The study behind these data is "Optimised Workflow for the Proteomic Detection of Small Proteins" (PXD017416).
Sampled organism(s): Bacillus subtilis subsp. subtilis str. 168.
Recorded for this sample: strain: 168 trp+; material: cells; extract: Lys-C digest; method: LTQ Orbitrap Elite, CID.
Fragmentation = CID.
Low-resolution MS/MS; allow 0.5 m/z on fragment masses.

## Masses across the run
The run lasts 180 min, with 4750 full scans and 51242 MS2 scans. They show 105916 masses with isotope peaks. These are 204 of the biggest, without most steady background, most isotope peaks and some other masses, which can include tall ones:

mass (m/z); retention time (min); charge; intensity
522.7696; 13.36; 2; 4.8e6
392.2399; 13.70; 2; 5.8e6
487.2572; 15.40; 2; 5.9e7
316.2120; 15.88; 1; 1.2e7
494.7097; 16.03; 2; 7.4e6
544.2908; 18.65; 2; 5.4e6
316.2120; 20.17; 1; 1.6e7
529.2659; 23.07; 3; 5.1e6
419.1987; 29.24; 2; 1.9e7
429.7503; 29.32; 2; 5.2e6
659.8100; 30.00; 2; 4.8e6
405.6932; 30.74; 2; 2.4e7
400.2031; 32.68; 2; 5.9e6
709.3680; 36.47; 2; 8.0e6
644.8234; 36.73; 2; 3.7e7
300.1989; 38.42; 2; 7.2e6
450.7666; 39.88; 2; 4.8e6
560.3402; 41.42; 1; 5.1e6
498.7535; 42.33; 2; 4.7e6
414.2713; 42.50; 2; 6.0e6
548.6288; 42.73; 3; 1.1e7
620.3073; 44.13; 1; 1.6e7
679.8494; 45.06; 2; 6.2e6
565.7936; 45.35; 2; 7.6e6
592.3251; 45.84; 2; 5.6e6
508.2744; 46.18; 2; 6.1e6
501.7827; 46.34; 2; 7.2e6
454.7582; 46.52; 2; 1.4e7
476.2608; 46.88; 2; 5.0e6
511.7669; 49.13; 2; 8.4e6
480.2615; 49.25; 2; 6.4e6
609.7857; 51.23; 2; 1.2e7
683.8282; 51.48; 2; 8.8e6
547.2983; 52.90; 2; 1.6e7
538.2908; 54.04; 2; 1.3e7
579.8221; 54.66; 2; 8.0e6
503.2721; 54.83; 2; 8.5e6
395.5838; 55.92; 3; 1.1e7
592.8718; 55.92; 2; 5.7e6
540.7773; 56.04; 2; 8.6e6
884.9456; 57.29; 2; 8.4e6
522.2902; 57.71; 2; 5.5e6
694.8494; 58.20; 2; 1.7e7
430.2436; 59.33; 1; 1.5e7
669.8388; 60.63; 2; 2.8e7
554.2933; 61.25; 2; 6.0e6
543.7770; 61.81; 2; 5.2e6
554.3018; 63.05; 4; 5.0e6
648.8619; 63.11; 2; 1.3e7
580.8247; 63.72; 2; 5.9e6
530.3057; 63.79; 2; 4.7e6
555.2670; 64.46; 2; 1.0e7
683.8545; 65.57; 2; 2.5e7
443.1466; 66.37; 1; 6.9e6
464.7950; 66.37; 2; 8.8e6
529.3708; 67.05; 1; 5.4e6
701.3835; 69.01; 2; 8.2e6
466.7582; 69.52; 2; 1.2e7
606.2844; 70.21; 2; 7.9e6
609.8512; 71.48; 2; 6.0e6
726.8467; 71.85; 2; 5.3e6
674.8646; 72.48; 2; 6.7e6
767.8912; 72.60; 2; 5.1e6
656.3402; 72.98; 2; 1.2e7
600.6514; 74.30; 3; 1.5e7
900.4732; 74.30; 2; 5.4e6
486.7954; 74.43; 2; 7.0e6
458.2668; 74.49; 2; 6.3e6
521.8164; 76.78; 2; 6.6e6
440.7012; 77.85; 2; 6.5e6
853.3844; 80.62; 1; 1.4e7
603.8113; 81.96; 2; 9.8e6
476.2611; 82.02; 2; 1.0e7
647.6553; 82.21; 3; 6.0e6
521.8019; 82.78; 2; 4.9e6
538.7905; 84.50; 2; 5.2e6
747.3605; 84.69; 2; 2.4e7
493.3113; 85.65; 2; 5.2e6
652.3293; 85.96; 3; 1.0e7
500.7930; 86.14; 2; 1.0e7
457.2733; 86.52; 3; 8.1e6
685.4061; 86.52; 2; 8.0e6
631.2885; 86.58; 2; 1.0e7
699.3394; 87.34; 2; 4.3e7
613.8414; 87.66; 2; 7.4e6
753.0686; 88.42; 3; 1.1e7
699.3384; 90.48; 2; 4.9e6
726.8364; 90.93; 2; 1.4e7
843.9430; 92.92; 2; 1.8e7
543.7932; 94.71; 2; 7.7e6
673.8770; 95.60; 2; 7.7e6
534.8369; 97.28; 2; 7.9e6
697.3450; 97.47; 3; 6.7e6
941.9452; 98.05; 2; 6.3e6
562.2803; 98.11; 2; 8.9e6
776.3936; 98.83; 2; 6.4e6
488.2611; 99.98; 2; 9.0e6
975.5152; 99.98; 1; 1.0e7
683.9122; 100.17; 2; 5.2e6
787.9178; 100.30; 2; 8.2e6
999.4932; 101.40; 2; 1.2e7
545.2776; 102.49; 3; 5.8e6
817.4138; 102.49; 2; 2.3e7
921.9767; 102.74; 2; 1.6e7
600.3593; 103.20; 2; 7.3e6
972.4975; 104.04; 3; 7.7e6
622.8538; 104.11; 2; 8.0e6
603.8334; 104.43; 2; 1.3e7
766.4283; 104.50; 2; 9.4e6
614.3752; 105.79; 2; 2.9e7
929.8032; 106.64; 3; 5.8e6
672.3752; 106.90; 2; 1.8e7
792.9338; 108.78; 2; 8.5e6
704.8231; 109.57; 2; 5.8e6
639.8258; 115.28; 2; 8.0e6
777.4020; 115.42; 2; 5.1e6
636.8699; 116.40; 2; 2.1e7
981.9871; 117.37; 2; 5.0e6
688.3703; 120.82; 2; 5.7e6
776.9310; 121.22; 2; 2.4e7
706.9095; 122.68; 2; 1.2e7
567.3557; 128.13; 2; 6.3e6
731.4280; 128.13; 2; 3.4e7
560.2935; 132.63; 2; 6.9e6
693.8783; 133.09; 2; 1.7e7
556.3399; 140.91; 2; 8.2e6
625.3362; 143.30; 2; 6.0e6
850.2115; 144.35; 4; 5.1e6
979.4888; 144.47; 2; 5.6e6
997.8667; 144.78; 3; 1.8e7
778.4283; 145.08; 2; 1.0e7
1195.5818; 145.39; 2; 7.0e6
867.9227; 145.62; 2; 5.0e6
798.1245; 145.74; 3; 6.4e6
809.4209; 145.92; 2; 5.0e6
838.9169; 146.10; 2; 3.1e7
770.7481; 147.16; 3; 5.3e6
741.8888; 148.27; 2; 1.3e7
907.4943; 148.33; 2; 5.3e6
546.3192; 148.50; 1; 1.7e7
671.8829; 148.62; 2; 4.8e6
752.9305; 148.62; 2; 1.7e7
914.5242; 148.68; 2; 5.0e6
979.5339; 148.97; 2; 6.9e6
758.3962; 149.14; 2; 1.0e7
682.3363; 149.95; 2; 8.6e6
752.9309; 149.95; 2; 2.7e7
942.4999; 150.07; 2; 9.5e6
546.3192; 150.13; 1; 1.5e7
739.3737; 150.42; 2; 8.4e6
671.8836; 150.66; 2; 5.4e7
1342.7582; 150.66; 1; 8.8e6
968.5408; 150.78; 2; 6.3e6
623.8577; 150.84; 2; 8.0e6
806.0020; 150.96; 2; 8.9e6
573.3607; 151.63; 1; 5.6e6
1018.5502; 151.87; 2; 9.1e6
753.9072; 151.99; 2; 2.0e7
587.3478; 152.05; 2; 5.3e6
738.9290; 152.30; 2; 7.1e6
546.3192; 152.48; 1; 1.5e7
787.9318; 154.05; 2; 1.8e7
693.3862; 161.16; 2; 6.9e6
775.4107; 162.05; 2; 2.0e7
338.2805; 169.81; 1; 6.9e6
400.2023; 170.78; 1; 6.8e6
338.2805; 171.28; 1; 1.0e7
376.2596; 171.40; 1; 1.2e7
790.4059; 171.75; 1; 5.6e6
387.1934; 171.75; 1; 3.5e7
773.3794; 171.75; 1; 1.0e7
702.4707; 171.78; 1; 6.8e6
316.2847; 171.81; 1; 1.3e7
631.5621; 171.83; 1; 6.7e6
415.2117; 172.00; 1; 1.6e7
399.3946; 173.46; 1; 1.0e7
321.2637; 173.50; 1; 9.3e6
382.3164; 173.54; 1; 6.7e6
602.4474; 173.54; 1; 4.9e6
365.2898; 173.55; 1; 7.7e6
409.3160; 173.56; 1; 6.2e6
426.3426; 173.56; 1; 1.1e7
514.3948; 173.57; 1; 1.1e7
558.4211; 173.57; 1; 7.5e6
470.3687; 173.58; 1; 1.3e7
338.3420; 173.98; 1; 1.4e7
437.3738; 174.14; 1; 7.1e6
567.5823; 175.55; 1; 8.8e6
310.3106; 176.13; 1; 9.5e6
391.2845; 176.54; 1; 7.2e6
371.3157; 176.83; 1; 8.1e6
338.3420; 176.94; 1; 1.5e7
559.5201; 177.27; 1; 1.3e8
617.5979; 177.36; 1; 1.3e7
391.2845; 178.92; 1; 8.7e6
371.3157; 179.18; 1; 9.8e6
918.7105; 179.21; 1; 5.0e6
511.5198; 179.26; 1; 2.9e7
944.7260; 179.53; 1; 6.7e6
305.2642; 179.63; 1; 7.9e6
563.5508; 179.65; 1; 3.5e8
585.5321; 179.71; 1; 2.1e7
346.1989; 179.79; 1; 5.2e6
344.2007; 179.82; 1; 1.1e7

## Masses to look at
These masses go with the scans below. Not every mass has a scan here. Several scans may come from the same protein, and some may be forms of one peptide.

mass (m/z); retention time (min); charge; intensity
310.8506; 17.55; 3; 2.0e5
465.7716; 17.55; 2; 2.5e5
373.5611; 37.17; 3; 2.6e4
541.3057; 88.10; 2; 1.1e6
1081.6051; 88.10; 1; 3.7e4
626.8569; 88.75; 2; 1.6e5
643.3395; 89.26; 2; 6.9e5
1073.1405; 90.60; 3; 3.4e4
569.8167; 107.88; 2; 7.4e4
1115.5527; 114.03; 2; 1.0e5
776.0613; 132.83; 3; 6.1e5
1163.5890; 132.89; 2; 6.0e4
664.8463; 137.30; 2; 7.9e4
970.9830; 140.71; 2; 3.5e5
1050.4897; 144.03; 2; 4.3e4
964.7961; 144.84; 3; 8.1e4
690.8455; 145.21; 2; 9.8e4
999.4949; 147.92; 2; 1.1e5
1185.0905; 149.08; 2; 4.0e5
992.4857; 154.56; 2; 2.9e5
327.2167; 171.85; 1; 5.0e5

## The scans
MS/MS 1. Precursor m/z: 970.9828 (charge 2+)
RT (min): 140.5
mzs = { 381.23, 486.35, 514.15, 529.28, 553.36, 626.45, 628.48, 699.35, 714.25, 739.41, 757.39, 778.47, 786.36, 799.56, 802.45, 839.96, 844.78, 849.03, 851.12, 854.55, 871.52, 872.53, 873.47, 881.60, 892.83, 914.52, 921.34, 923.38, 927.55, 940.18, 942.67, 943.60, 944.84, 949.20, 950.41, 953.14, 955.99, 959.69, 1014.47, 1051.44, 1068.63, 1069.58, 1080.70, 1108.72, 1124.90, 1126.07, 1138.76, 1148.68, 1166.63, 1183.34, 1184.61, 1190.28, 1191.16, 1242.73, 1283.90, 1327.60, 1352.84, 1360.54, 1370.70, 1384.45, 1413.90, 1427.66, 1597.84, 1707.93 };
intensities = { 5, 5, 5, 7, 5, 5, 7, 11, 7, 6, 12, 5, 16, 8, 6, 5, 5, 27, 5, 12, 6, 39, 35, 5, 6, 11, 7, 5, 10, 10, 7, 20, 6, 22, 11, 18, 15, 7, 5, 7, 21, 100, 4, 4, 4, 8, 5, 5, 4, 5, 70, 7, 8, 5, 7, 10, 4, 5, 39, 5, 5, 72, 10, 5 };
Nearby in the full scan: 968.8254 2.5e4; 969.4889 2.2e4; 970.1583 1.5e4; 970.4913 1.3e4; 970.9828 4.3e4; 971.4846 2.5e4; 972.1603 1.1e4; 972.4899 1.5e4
Identified fragments: 381.23 is y3, 699.35 is y7, 786.36 is y8, 873.47 is y9, 1069.58 is y11, 1184.61 is y12, 1370.70 is y13, 1427.66 is y14, 1597.84 is y16, 799.56 is y16++, 849.03 is y17++, 914.52 is y18++, 757.39 is b7, 872.53 is b8, 1068.63 is b10, 1242.73 is b12, 1707.93 is b17, 1166.63 is y12-H2O, 839.96 is y17-H2O++, 553.36 is b6-H2O, 739.41 is b7-H2O, 854.55 is b8-H2O, 486.35 is a5
Hits:
- LMVGLGWDPVSSGGGFFSK: confident

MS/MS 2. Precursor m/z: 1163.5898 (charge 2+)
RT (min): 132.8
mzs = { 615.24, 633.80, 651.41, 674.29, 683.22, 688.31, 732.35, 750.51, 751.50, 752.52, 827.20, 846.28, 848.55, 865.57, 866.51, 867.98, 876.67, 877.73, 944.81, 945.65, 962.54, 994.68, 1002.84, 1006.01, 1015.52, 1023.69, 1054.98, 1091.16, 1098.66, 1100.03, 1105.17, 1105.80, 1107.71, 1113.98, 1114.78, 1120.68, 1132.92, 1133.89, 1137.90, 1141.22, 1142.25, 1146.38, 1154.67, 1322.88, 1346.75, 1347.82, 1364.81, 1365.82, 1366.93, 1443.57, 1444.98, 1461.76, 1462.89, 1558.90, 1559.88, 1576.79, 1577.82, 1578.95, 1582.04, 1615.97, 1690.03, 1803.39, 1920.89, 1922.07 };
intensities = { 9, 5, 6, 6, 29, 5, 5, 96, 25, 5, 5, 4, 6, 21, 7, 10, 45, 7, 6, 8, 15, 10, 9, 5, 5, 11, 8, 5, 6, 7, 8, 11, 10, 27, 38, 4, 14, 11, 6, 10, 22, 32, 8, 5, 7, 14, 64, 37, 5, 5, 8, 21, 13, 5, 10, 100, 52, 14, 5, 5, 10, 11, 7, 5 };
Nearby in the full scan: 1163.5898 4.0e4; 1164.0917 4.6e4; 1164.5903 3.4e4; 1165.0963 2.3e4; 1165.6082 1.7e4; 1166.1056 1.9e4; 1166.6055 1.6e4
Identified fragments: 750.51 is y6, 865.57 is y7, 994.68 is y8, 1107.71 is y9, 1364.81 is y11, 683.22 is y11++, 876.67 is y15++, 962.54 is b10, 1461.76 is b14, 1576.79 is b15, 945.65 is b18++, 1023.69 is b19++, 1105.17 is b20++, 848.55 is y7-NH3, 1346.75 is y11-H2O, 1347.82 is y11-NH3, 1558.90 is b15-H2O, 1154.67 is precursor-H2O++, 751.50 is y6 iso1, 866.51 is y7 iso1, 1365.82 is y11 iso1, 1462.89 is b14 iso1, 1577.82 is b15 iso1
Hits:
- FAAVGEGTNDTRLEDIISRYV: confident

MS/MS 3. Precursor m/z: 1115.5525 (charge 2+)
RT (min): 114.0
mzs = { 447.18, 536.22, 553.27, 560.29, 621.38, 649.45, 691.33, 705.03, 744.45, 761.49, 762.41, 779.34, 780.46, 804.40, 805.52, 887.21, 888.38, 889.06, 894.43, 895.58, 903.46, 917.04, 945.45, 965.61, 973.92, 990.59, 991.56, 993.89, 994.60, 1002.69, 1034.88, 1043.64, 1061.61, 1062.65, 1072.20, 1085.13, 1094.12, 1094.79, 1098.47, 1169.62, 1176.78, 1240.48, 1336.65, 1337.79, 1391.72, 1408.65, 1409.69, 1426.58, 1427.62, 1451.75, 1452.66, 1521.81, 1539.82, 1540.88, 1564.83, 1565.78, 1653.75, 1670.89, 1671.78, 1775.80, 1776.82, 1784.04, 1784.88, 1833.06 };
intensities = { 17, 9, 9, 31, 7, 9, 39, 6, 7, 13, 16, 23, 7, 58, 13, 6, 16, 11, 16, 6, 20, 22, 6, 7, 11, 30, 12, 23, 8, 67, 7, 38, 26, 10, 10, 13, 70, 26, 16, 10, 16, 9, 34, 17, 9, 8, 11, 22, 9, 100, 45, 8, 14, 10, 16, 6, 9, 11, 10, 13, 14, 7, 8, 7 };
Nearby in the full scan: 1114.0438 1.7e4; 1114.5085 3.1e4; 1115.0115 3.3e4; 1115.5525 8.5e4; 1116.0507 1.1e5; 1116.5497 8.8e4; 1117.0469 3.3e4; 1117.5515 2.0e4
Identified fragments: 447.18 is y4, 560.29 is y5, 691.33 is y6, 804.40 is y7, 903.46 is y8, 990.59 is y9, 1061.61 is y10, 1176.78 is y11, 1336.65 is y12, 1451.75 is y13, 1564.83 is y14, 1775.80 is y16, 888.38 is y16++, 917.04 is y17++, 945.45 is y18++, 973.92 is y19++, 1002.69 is y20++, 779.34 is b9, 894.43 is b10, 1169.62 is b12, 1240.48 is b13, 1426.58 is b15, 1539.82 is b16, 1670.89 is b17, 1784.04 is b18, 649.45 is b8-NH3, 761.49 is b9-H2O, 762.41 is b9-NH3, 1408.65 is b15-H2O, 1409.69 is b15-NH3, 1521.81 is b16-H2O, 1653.75 is b17-NH3, 780.46 is b9 iso1, 805.52 is y7 iso1, 895.58 is b10 iso1, 991.56 is y9 iso1, 1062.65 is y10 iso1, 1337.79 is y12 iso1, 1427.62 is b15 iso1, 1452.66 is y13 iso1, 1540.88 is b16 iso1, 1565.78 is y14 iso1, 1671.78 is b17 iso1, 1776.82 is y16 iso1, 1784.88 is b18 iso1
Hits:
- LLGGGGPNIDC[+57.0215]DASVLMLENGK: probable

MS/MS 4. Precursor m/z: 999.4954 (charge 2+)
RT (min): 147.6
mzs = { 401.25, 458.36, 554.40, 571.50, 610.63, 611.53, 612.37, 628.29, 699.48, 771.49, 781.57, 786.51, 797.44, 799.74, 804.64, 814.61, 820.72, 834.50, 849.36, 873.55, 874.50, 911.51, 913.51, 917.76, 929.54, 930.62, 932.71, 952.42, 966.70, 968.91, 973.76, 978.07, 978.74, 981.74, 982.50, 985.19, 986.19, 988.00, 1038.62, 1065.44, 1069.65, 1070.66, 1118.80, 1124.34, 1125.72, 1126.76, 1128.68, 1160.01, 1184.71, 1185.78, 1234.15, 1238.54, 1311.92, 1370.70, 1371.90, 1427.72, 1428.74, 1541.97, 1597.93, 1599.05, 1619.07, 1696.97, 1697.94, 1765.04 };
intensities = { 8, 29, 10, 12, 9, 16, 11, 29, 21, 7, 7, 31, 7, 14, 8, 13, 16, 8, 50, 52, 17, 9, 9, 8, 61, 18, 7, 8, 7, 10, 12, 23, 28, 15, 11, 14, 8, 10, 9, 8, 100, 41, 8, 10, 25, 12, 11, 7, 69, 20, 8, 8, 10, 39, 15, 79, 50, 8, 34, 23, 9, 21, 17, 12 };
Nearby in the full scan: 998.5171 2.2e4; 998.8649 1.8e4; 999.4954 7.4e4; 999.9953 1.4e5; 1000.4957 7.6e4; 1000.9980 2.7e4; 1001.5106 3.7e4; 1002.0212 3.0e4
Relative to scan 1, the neutral mass is about 57.03 Da heavier. Shared peaks include scan 1's y9, y11, y12, y13, y14, y16, y16++ and y17++. Shifted by that mass: scan 1's b7 to 814.61, b8 to 929.54, b10 to 1125.72, b17 to 1765.04.
Identified fragments: 699.48 is y7, 786.51 is y8, 873.55 is y9, 1069.65 is y11, 1184.71 is y12, 1370.70 is y13, 1427.72 is y14, 1597.93 is y16, 799.74 is y16++, 1696.97 is y17, 849.36 is y17++, 401.25 is b3, 458.36 is b4, 571.50 is b5, 814.61 is b7, 929.54 is b8, 1125.72 is b10, 1765.04 is b17, 554.40 is b5-NH3, 797.44 is b7-NH3, 911.51 is b8-H2O, 874.50 is y9 iso1, 930.62 is b8 iso1, 1070.66 is y11 iso1, 1126.76 is b10 iso1, 1185.78 is y12 iso1, 1428.74 is y14 iso1, 1599.05 is y16 iso1, 1697.94 is y17 iso1
Hits:
- [+57.0215]-LMVGLGWDPVSSGGGFFSK: likely

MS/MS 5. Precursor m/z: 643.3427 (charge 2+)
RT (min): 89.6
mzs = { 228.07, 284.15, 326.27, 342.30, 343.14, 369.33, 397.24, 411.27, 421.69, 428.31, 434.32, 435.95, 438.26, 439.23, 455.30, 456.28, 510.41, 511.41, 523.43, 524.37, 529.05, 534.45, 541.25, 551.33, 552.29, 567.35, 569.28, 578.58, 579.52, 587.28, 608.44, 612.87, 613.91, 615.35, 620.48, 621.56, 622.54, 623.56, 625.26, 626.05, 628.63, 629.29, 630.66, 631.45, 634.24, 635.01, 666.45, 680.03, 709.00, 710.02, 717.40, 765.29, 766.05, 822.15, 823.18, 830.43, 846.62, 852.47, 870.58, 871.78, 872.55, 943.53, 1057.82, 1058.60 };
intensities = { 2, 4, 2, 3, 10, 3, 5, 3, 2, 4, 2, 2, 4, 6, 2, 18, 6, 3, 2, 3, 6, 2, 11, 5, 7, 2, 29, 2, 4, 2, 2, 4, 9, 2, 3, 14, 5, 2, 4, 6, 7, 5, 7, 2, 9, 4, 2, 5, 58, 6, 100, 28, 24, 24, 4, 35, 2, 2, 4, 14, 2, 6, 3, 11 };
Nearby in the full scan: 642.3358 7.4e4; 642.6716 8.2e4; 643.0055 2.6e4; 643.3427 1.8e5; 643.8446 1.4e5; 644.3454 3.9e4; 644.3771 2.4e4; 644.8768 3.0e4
Identified fragments: 434.32 is y3, 717.40 is y6, 830.43 is y7, 943.53 is y8, 1058.60 is y9, 343.14 is b3, 456.28 is b4, 569.28 is b5, 666.45 is b6, 852.47 is b8, 438.26 is b4-H2O, 439.23 is b4-NH3, 551.33 is b5-H2O, 552.29 is b5-NH3, 428.31 is a4, 541.25 is a5, 634.24 is precursor-H2O++
Hits:
- LNDIIPGEWTK: confident

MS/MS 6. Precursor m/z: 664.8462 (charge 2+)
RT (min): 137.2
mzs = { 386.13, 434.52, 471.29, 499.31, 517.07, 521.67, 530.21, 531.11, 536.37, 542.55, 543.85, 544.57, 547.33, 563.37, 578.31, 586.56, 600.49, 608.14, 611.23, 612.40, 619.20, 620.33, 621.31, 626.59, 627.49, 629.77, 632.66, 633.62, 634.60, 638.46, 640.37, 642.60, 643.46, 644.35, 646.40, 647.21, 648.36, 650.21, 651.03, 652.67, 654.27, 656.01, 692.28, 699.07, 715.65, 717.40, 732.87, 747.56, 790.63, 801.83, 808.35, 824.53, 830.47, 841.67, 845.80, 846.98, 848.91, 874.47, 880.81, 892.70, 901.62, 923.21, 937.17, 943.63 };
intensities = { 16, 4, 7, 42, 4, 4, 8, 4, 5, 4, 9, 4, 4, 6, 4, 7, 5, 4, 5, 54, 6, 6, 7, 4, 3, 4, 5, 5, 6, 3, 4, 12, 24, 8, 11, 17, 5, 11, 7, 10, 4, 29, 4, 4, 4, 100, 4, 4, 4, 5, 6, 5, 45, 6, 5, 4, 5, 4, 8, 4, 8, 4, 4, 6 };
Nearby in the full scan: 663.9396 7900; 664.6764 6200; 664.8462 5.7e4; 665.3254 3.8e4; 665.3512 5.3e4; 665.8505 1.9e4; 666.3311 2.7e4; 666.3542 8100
Relative to scan 5, the neutral mass is about 43.01 Da heavier. Recurring here: that scan's y6, y7 and y8. Moved by the same mass: scan 5's b3 to 386.13, b4 to 499.31, b5 to 612.40.
Identified fragments: 563.37 is y4, 717.40 is y6, 830.47 is y7, 943.63 is y8, 530.21 is y9++, 386.13 is b3, 499.31 is b4, 612.40 is b5, 471.29 is a4, 656.01 is precursor-H2O++
Hits:
- [+43.0058]-LNDIIPGEWTK: probable

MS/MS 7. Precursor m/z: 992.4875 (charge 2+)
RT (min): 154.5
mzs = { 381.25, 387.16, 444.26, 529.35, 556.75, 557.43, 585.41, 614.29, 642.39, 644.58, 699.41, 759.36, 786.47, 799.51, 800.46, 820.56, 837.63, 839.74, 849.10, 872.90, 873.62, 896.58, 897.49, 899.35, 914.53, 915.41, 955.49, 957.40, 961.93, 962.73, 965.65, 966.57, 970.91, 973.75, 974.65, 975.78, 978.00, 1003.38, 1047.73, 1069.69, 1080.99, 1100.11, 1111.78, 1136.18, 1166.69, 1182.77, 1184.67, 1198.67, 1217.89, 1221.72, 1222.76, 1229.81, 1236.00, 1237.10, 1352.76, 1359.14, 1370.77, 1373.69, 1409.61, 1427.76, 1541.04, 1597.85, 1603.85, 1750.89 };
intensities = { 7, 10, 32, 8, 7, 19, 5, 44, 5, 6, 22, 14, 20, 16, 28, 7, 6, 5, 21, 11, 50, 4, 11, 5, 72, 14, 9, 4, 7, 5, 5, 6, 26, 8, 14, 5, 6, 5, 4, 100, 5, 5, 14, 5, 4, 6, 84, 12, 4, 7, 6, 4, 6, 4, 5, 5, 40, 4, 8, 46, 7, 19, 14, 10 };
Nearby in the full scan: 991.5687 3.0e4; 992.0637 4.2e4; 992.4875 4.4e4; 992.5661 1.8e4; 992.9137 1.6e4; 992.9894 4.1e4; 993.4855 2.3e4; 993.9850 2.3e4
Relative to scan 1, this peptide measures about 43.01 Da heavier. Recurring here: scan 1's y11, y12, y13, y14, y16, y16++, y17++ and y18++. Moved by the same mass: that scan's b7 to 800.46, b10 to 1111.78, b17 to 1750.89.
Identified fragments: 381.25 is y3, 585.41 is y5, 642.39 is y6, 699.41 is y7, 786.47 is y8, 873.62 is y9, 1069.69 is y11, 1184.67 is y12, 1370.77 is y13, 1427.76 is y14, 1597.85 is y16, 799.51 is y16++, 849.10 is y17++, 914.53 is y18++, 387.16 is b3, 444.26 is b4, 557.43 is b5, 614.29 is b6, 800.46 is b7, 1111.78 is b10, 1198.67 is b11, 1603.85 is b16, 1750.89 is b17, 955.49 is y10-NH3, 1166.69 is y12-H2O, 1352.76 is y13-H2O, 897.49 is b8-H2O, 529.35 is a5
Hits:
- [+43.0058]-LMVGLGWDPVSSGGGFFSK: probable

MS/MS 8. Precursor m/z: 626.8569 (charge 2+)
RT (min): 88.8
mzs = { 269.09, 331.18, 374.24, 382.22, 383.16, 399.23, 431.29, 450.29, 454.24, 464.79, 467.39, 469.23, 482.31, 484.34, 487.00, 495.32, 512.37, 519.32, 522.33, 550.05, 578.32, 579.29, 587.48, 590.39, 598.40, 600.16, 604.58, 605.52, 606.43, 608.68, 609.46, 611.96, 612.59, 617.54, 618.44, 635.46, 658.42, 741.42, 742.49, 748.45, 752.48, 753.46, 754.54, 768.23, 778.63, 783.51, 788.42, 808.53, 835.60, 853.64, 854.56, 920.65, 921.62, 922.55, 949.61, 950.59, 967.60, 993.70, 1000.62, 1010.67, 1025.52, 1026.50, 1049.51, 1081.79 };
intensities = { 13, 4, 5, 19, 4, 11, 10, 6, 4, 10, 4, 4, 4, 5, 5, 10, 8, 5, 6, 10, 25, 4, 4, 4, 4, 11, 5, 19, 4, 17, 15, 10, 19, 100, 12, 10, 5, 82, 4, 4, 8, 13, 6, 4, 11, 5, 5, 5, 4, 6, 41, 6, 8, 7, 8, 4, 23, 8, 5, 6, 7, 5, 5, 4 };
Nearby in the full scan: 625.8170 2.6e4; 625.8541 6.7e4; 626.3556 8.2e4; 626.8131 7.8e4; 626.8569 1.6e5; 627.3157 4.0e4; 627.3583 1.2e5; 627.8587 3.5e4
Identified fragments: 374.24 is y3, 431.29 is y4, 578.32 is y5, 741.42 is y6, 854.56 is y7, 967.60 is y8, 399.23 is b3, 512.37 is b4, 949.61 is y8-H2O, 269.09 is b2-NH3, 382.22 is b3-NH3, 495.32 is b4-NH3, 658.42 is b5-NH3, 617.54 is precursor-H2O++, 383.16 is b3-NH3 iso1, 579.29 is y5 iso1, 742.49 is y6 iso1
Hits:
- [+43.0058]-KNLIYFGNLK: likely
- K[+43.0058]NLIYFGNLK: unlikely
Localization is not certain.

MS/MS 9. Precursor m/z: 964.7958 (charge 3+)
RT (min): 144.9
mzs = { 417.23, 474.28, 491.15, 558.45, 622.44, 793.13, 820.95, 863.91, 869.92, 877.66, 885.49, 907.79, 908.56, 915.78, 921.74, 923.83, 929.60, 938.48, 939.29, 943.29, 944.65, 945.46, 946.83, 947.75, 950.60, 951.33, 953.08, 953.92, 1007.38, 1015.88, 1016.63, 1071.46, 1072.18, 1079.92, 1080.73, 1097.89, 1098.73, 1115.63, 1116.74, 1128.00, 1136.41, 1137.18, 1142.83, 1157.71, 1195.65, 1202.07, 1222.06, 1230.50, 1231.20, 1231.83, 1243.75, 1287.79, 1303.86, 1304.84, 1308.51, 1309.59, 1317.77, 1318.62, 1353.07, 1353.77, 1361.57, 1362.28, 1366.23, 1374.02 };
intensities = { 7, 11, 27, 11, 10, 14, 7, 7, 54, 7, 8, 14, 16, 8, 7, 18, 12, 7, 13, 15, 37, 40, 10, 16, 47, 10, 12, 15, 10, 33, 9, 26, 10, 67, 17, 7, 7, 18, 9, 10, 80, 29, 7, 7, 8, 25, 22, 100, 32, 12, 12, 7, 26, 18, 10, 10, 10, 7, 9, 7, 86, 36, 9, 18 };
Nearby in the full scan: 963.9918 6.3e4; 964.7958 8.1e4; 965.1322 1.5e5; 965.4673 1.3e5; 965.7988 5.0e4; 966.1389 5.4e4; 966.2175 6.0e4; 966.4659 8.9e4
Identified fragments: 1115.63 is y9, 558.45 is y9++, 1230.50 is y10, 793.13 is y13++, 1015.88 is y17++, 1079.92 is y18++, 1136.41 is y19++, 1202.07 is y20++, 1303.86 is y22++, 1361.57 is y23++, 491.15 is b4, 1195.65 is b10, 1308.51 is b11, 953.92 is b16++, 1374.02 is b23++, 417.23 is b3-NH3, 944.65 is b16-H2O++, 1116.74 is y9 iso1, 1309.59 is b11 iso1
Hits:
- [+43.0058]-QDFGMIQNAFIRVVDQSNHEEMLK: likely

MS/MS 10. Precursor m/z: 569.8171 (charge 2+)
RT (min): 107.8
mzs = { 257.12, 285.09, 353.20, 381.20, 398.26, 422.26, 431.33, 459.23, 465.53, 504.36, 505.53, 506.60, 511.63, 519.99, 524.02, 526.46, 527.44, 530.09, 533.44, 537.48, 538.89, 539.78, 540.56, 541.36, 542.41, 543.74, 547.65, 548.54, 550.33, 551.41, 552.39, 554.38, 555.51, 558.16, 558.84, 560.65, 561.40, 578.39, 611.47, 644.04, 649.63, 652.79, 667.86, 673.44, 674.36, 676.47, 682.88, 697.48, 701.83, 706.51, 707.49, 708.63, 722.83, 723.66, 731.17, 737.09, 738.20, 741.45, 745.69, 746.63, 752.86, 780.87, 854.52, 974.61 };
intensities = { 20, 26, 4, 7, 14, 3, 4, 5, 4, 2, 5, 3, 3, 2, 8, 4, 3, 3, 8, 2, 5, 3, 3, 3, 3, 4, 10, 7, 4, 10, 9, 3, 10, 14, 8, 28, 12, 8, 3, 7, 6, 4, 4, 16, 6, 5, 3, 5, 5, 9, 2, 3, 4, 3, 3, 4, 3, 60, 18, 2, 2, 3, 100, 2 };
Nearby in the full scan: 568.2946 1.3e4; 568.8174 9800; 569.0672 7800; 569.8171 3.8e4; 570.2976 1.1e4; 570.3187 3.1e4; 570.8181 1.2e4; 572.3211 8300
Identified fragments: 431.33 is y4, 578.39 is y5, 741.45 is y6, 854.52 is y7, 285.09 is b2, 398.26 is b3, 381.20 is b3-NH3, 974.61 is b8-H2O, 257.12 is a2, 560.65 is precursor-H2O++
Hits:
- [+57.0215]-NLIYFGNLK: likely

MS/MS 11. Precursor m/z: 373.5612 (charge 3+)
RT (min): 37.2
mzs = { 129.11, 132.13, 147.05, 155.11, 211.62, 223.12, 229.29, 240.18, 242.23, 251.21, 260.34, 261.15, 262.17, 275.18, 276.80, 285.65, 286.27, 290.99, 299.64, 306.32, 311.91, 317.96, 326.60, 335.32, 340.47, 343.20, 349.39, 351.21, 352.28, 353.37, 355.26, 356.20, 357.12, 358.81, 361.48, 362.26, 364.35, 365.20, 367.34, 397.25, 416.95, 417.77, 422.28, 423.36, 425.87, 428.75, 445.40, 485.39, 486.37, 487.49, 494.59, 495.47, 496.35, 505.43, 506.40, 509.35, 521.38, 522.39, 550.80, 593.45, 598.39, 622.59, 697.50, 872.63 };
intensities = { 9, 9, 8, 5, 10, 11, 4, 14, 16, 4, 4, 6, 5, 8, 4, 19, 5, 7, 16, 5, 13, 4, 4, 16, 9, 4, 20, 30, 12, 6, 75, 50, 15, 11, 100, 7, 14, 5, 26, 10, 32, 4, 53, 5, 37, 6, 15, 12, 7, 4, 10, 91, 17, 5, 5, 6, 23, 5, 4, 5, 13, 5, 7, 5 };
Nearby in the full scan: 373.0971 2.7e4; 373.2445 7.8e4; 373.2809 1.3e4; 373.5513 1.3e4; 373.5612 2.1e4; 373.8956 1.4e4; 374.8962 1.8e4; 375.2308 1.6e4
Identified fragments: 147.05 is y1, 275.18 is y2, 422.28 is y3, 211.62 is y3++, 240.18 is y4++, 495.47 is y8++, 242.23 is b2, 697.50 is b6, 349.39 is b6++, 129.11 is y1-H2O, 311.91 is b5-H2O++, 340.47 is b6-H2O++, 343.20 is a3, 423.36 is y3 iso1
Hits:
- QLEIRGFKK: unlikely
- QIEIRGFKK: unlikely
The I/L forms fit the peaks equally well.

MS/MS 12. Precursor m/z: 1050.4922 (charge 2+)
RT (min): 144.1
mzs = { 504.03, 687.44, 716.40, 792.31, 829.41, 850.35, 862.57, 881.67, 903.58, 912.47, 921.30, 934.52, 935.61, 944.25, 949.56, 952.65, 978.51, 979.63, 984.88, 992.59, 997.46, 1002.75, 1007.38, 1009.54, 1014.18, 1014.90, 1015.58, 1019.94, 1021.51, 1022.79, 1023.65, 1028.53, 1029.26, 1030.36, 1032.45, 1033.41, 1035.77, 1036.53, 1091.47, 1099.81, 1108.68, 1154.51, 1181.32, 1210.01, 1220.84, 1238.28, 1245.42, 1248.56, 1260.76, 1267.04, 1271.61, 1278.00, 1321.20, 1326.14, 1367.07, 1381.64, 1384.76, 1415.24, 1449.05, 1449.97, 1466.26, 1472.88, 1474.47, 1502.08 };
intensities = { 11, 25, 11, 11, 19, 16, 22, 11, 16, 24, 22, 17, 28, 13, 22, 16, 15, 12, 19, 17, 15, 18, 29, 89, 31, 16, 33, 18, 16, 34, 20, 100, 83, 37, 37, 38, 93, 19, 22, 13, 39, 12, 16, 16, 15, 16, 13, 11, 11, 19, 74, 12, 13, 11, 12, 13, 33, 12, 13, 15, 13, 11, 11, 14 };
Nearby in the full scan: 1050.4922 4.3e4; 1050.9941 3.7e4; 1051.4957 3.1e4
Identified fragments: 862.57 is y7, 1009.54 is y8, 1108.68 is y9, 1271.61 is y10, 1384.76 is y11, 716.40 is b7, 829.41 is b8, 992.59 is b9, 1091.47 is b10 or y9-NH3
Hits:
- [+43.0058]-VNDSGSIIYVFDNEEDIK: possible

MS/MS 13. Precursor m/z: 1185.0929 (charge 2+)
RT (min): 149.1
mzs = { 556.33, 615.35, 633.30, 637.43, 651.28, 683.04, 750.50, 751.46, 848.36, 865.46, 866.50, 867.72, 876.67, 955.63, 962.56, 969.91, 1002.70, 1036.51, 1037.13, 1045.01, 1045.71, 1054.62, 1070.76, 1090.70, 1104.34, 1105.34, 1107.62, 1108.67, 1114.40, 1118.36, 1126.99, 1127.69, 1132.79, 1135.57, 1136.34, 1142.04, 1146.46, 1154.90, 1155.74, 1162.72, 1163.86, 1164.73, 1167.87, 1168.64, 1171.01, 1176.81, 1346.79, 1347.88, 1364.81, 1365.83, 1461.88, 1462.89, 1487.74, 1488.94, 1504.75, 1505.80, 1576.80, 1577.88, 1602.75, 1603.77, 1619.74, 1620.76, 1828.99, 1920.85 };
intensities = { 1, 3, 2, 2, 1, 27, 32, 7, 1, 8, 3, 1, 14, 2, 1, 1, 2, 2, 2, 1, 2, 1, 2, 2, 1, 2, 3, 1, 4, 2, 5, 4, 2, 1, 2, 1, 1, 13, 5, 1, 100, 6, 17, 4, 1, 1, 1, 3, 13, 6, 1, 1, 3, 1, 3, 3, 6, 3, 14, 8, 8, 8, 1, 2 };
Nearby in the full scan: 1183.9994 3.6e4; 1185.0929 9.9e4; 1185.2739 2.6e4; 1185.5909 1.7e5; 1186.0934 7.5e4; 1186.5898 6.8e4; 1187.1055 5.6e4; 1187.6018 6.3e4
Relative to scan 2, the neutral mass is about 43.01 Da heavier. Shared peaks include that scan's y6, y7, y9, y11, y11++ and y15++. Shifted by that mass: that scan's b14 to 1504.75, b15 to 1619.74.
Identified fragments: 750.50 is y6, 865.46 is y7, 1107.62 is y9, 1364.81 is y11, 683.04 is y11++, 876.67 is y15++, 1504.75 is b14, 1619.74 is b15, 1347.88 is y11-NH3, 1576.80 is y13-NH3, 1487.74 is b14-NH3, 1602.75 is b15-NH3, 751.46 is y6 iso1, 866.50 is y7 iso1, 1108.67 is y9 iso1, 1365.83 is y11 iso1, 1488.94 is b14-NH3 iso1, 1505.80 is b14 iso1, 1577.88 is y13-NH3 iso1, 1603.77 is b15-NH3 iso1, 1620.76 is b15 iso1
Hits:
- [+43.0058]-FAAVGEGTNDTRLEDIISRYV: likely

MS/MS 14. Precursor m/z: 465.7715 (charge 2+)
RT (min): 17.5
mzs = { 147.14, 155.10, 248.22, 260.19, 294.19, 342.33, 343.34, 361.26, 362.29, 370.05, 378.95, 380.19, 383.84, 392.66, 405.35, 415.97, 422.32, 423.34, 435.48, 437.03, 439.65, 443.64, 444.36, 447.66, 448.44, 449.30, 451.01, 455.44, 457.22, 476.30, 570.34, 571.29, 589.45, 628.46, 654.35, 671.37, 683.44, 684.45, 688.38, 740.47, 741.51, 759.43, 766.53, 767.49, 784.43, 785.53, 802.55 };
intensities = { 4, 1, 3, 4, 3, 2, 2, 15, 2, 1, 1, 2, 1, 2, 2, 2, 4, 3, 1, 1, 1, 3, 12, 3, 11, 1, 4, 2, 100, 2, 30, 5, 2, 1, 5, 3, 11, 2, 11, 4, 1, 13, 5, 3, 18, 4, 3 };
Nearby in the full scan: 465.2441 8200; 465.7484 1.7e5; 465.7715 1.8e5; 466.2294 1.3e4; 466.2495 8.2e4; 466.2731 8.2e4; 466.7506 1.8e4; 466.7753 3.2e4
Identified fragments: 147.14 is y1, 248.22 is y2, 361.26 is y3, 476.30 is y4, 455.44 is b4, 570.34 is b5, 683.44 is b6, 784.43 is b7, 766.53 is b7-H2O, 457.22 is precursor-H2O++, 362.29 is y3 iso1, 684.45 is b6 iso1, 785.53 is b7 iso1
Hits:
- GQRIDLTK: confident

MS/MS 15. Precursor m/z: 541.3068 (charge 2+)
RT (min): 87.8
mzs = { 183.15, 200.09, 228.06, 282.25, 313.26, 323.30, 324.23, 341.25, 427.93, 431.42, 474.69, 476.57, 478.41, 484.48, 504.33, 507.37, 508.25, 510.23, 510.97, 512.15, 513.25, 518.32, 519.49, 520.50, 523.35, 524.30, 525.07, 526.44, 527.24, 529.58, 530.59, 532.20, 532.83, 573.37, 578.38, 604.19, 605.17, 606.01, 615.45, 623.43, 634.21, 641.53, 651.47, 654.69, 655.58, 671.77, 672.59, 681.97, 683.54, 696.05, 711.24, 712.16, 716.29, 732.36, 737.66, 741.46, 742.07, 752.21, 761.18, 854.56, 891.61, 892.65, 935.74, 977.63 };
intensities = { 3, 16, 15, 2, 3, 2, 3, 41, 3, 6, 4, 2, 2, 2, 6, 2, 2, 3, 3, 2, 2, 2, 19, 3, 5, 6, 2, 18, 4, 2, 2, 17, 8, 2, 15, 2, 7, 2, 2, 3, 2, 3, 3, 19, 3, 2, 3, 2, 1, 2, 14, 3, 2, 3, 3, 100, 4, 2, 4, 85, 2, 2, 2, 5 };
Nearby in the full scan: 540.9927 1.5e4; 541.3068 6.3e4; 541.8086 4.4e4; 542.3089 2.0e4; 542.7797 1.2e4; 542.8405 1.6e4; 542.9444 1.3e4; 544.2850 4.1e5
Identified fragments: 431.42 is y4, 578.38 is y5, 741.46 is y6, 854.56 is y7, 427.93 is y7++, 228.06 is b2, 341.25 is b3, 504.33 is b4, 651.47 is b5, 323.30 is b3-H2O, 324.23 is b3-NH3, 200.09 is a2, 313.26 is a3, 623.43 is a5, 532.20 is precursor-H2O++
Hits:
- NLIYFGNLK: confident

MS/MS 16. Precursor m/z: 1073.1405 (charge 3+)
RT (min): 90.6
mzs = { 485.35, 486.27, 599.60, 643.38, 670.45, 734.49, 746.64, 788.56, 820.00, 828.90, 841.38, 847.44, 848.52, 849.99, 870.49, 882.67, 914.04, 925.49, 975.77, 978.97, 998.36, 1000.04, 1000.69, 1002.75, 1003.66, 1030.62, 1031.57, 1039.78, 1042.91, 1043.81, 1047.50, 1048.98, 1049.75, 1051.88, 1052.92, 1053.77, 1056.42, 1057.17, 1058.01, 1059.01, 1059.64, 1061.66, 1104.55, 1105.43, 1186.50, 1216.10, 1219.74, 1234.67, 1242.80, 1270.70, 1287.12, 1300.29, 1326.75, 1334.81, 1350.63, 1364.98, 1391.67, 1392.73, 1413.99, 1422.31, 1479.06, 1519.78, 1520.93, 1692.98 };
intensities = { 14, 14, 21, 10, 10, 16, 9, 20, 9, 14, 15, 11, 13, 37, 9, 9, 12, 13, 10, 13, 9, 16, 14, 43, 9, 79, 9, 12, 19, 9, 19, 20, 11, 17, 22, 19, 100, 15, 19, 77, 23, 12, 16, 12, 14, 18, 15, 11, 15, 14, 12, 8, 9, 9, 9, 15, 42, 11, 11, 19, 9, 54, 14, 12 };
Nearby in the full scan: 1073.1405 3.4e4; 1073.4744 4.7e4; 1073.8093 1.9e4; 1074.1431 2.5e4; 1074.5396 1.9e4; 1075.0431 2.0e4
Identified fragments: 734.49 is y6, 847.44 is y7, 975.77 is y8, 1104.55 is y9, 1219.74 is y10, 1334.81 is y11, 1391.67 is y12, 1519.78 is y14, 788.56 is b7, 925.49 is b8, 849.99 is b16++, 914.04 is b18++, 1000.04 is b20++, 1242.80 is b24++, 1364.98 is b26++, 1422.31 is b27++, 1479.06 is b28++, 1059.01 is y20-H2O++, 486.27 is b4-H2O, 643.38 is b6-NH3, 1105.43 is y9 iso1, 1392.73 is y12 iso1, 1520.93 is y14 iso1
Hits:
- [+43.0058]-SRC[+57.0215]GGVQHTGDNLTGDGAGDDEQIMIDLDK: unlikely

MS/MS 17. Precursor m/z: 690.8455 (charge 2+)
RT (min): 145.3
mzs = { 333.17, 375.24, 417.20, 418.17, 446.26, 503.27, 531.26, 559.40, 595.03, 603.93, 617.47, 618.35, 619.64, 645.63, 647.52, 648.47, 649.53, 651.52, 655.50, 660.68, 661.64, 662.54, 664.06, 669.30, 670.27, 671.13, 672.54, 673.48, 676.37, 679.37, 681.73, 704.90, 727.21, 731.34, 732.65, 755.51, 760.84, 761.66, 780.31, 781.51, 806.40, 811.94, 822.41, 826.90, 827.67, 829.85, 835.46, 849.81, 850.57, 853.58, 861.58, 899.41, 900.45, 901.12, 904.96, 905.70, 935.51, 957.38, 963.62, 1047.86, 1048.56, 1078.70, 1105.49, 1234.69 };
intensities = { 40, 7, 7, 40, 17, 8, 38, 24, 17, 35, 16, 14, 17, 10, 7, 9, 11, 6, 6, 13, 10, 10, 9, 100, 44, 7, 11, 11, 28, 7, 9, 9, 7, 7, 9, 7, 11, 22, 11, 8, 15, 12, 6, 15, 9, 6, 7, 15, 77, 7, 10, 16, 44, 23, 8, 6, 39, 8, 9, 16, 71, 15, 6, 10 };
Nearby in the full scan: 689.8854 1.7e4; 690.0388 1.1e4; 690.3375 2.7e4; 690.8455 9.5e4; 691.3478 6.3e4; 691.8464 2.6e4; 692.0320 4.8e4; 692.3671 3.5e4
Identified fragments: 333.17 is y3, 446.26 is y4, 559.40 is y5, 850.57 is y7, 963.62 is y8, 1078.70 is y9, 603.93 is y10++, 418.17 is b3, 531.26 is b4, 822.41 is b6, 935.51 is b7, 1048.56 is b8, 1105.49 is b9, 1234.69 is b10, 595.03 is y10-H2O++, 676.37 is b5-H2O, 503.27 is a4, 681.73 is precursor-H2O++
Hits:
- [+43.0058]-MQDLYQLIGEK: probable

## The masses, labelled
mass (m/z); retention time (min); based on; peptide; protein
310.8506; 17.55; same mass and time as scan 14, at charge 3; GQRIDLTK; yceC (or a close relative)
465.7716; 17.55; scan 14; GQRIDLTK; yceC (or a close relative)
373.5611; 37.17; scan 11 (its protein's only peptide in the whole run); QLEIRGFKK (only a guess); Phage/plasmid primase, P4 family (A0AAQ3ELP5), if the peptide is right (rests on one peptide)
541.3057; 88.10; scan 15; NLIYFGNLK; yceC
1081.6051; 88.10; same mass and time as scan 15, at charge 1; NLIYFGNLK; yceC
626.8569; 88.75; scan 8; [+43.0058]-KNLIYFGNLK (site uncertain); yceC
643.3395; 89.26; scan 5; LNDIIPGEWTK; yezG
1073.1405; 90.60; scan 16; [+43.0058]-SRC[+57.0215]GGVQHTGDNLTGDGAGDDEQIMIDLDK (only a guess); yceC, if the peptide is right
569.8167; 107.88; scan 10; [+57.0215]-NLIYFGNLK (uncertain); yceC, if the peptide is right
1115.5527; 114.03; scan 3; LLGGGGPNIDC[+57.0215]DASVLMLENGK; yceC
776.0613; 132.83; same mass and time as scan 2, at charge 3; FAAVGEGTNDTRLEDIISRYV; yceC
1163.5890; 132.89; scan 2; FAAVGEGTNDTRLEDIISRYV; yceC
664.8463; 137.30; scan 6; [+43.0058]-LNDIIPGEWTK; yezG
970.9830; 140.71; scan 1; LMVGLGWDPVSSGGGFFSK; yceC
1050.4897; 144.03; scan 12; [+43.0058]-VNDSGSIIYVFDNEEDIK (only a guess); yonS, if the peptide is right
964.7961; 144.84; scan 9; [+43.0058]-QDFGMIQNAFIRVVDQSNHEEMLK (uncertain); yceC, if the peptide is right
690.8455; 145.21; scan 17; [+43.0058]-MQDLYQLIGEK; yezG
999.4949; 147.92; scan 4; [+57.0215]-LMVGLGWDPVSSGGGFFSK (uncertain); yceC, if the peptide is right
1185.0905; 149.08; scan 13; [+43.0058]-FAAVGEGTNDTRLEDIISRYV (uncertain); yceC, if the peptide is right
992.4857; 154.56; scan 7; [+43.0058]-LMVGLGWDPVSSGGGFFSK; yceC
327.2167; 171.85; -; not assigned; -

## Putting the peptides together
- Scans 1, 2, 3, 7, 8, 14 and 15: 6 peptides of Stress response protein SCP2 (yceC, P81100). These scans cover residues 8-15, 23-63, 68-77 and 179-199 of its 199 residues. 1 of the peptides could also come from a close relative. Scans 4, 9, 10, 13 and 16 may belong here too.
- Scans 5, 6 and 17: 2 peptides of Immunity protein YezG (yezG, C0H3X4). These scans cover residues 1-22 of its 151 residues.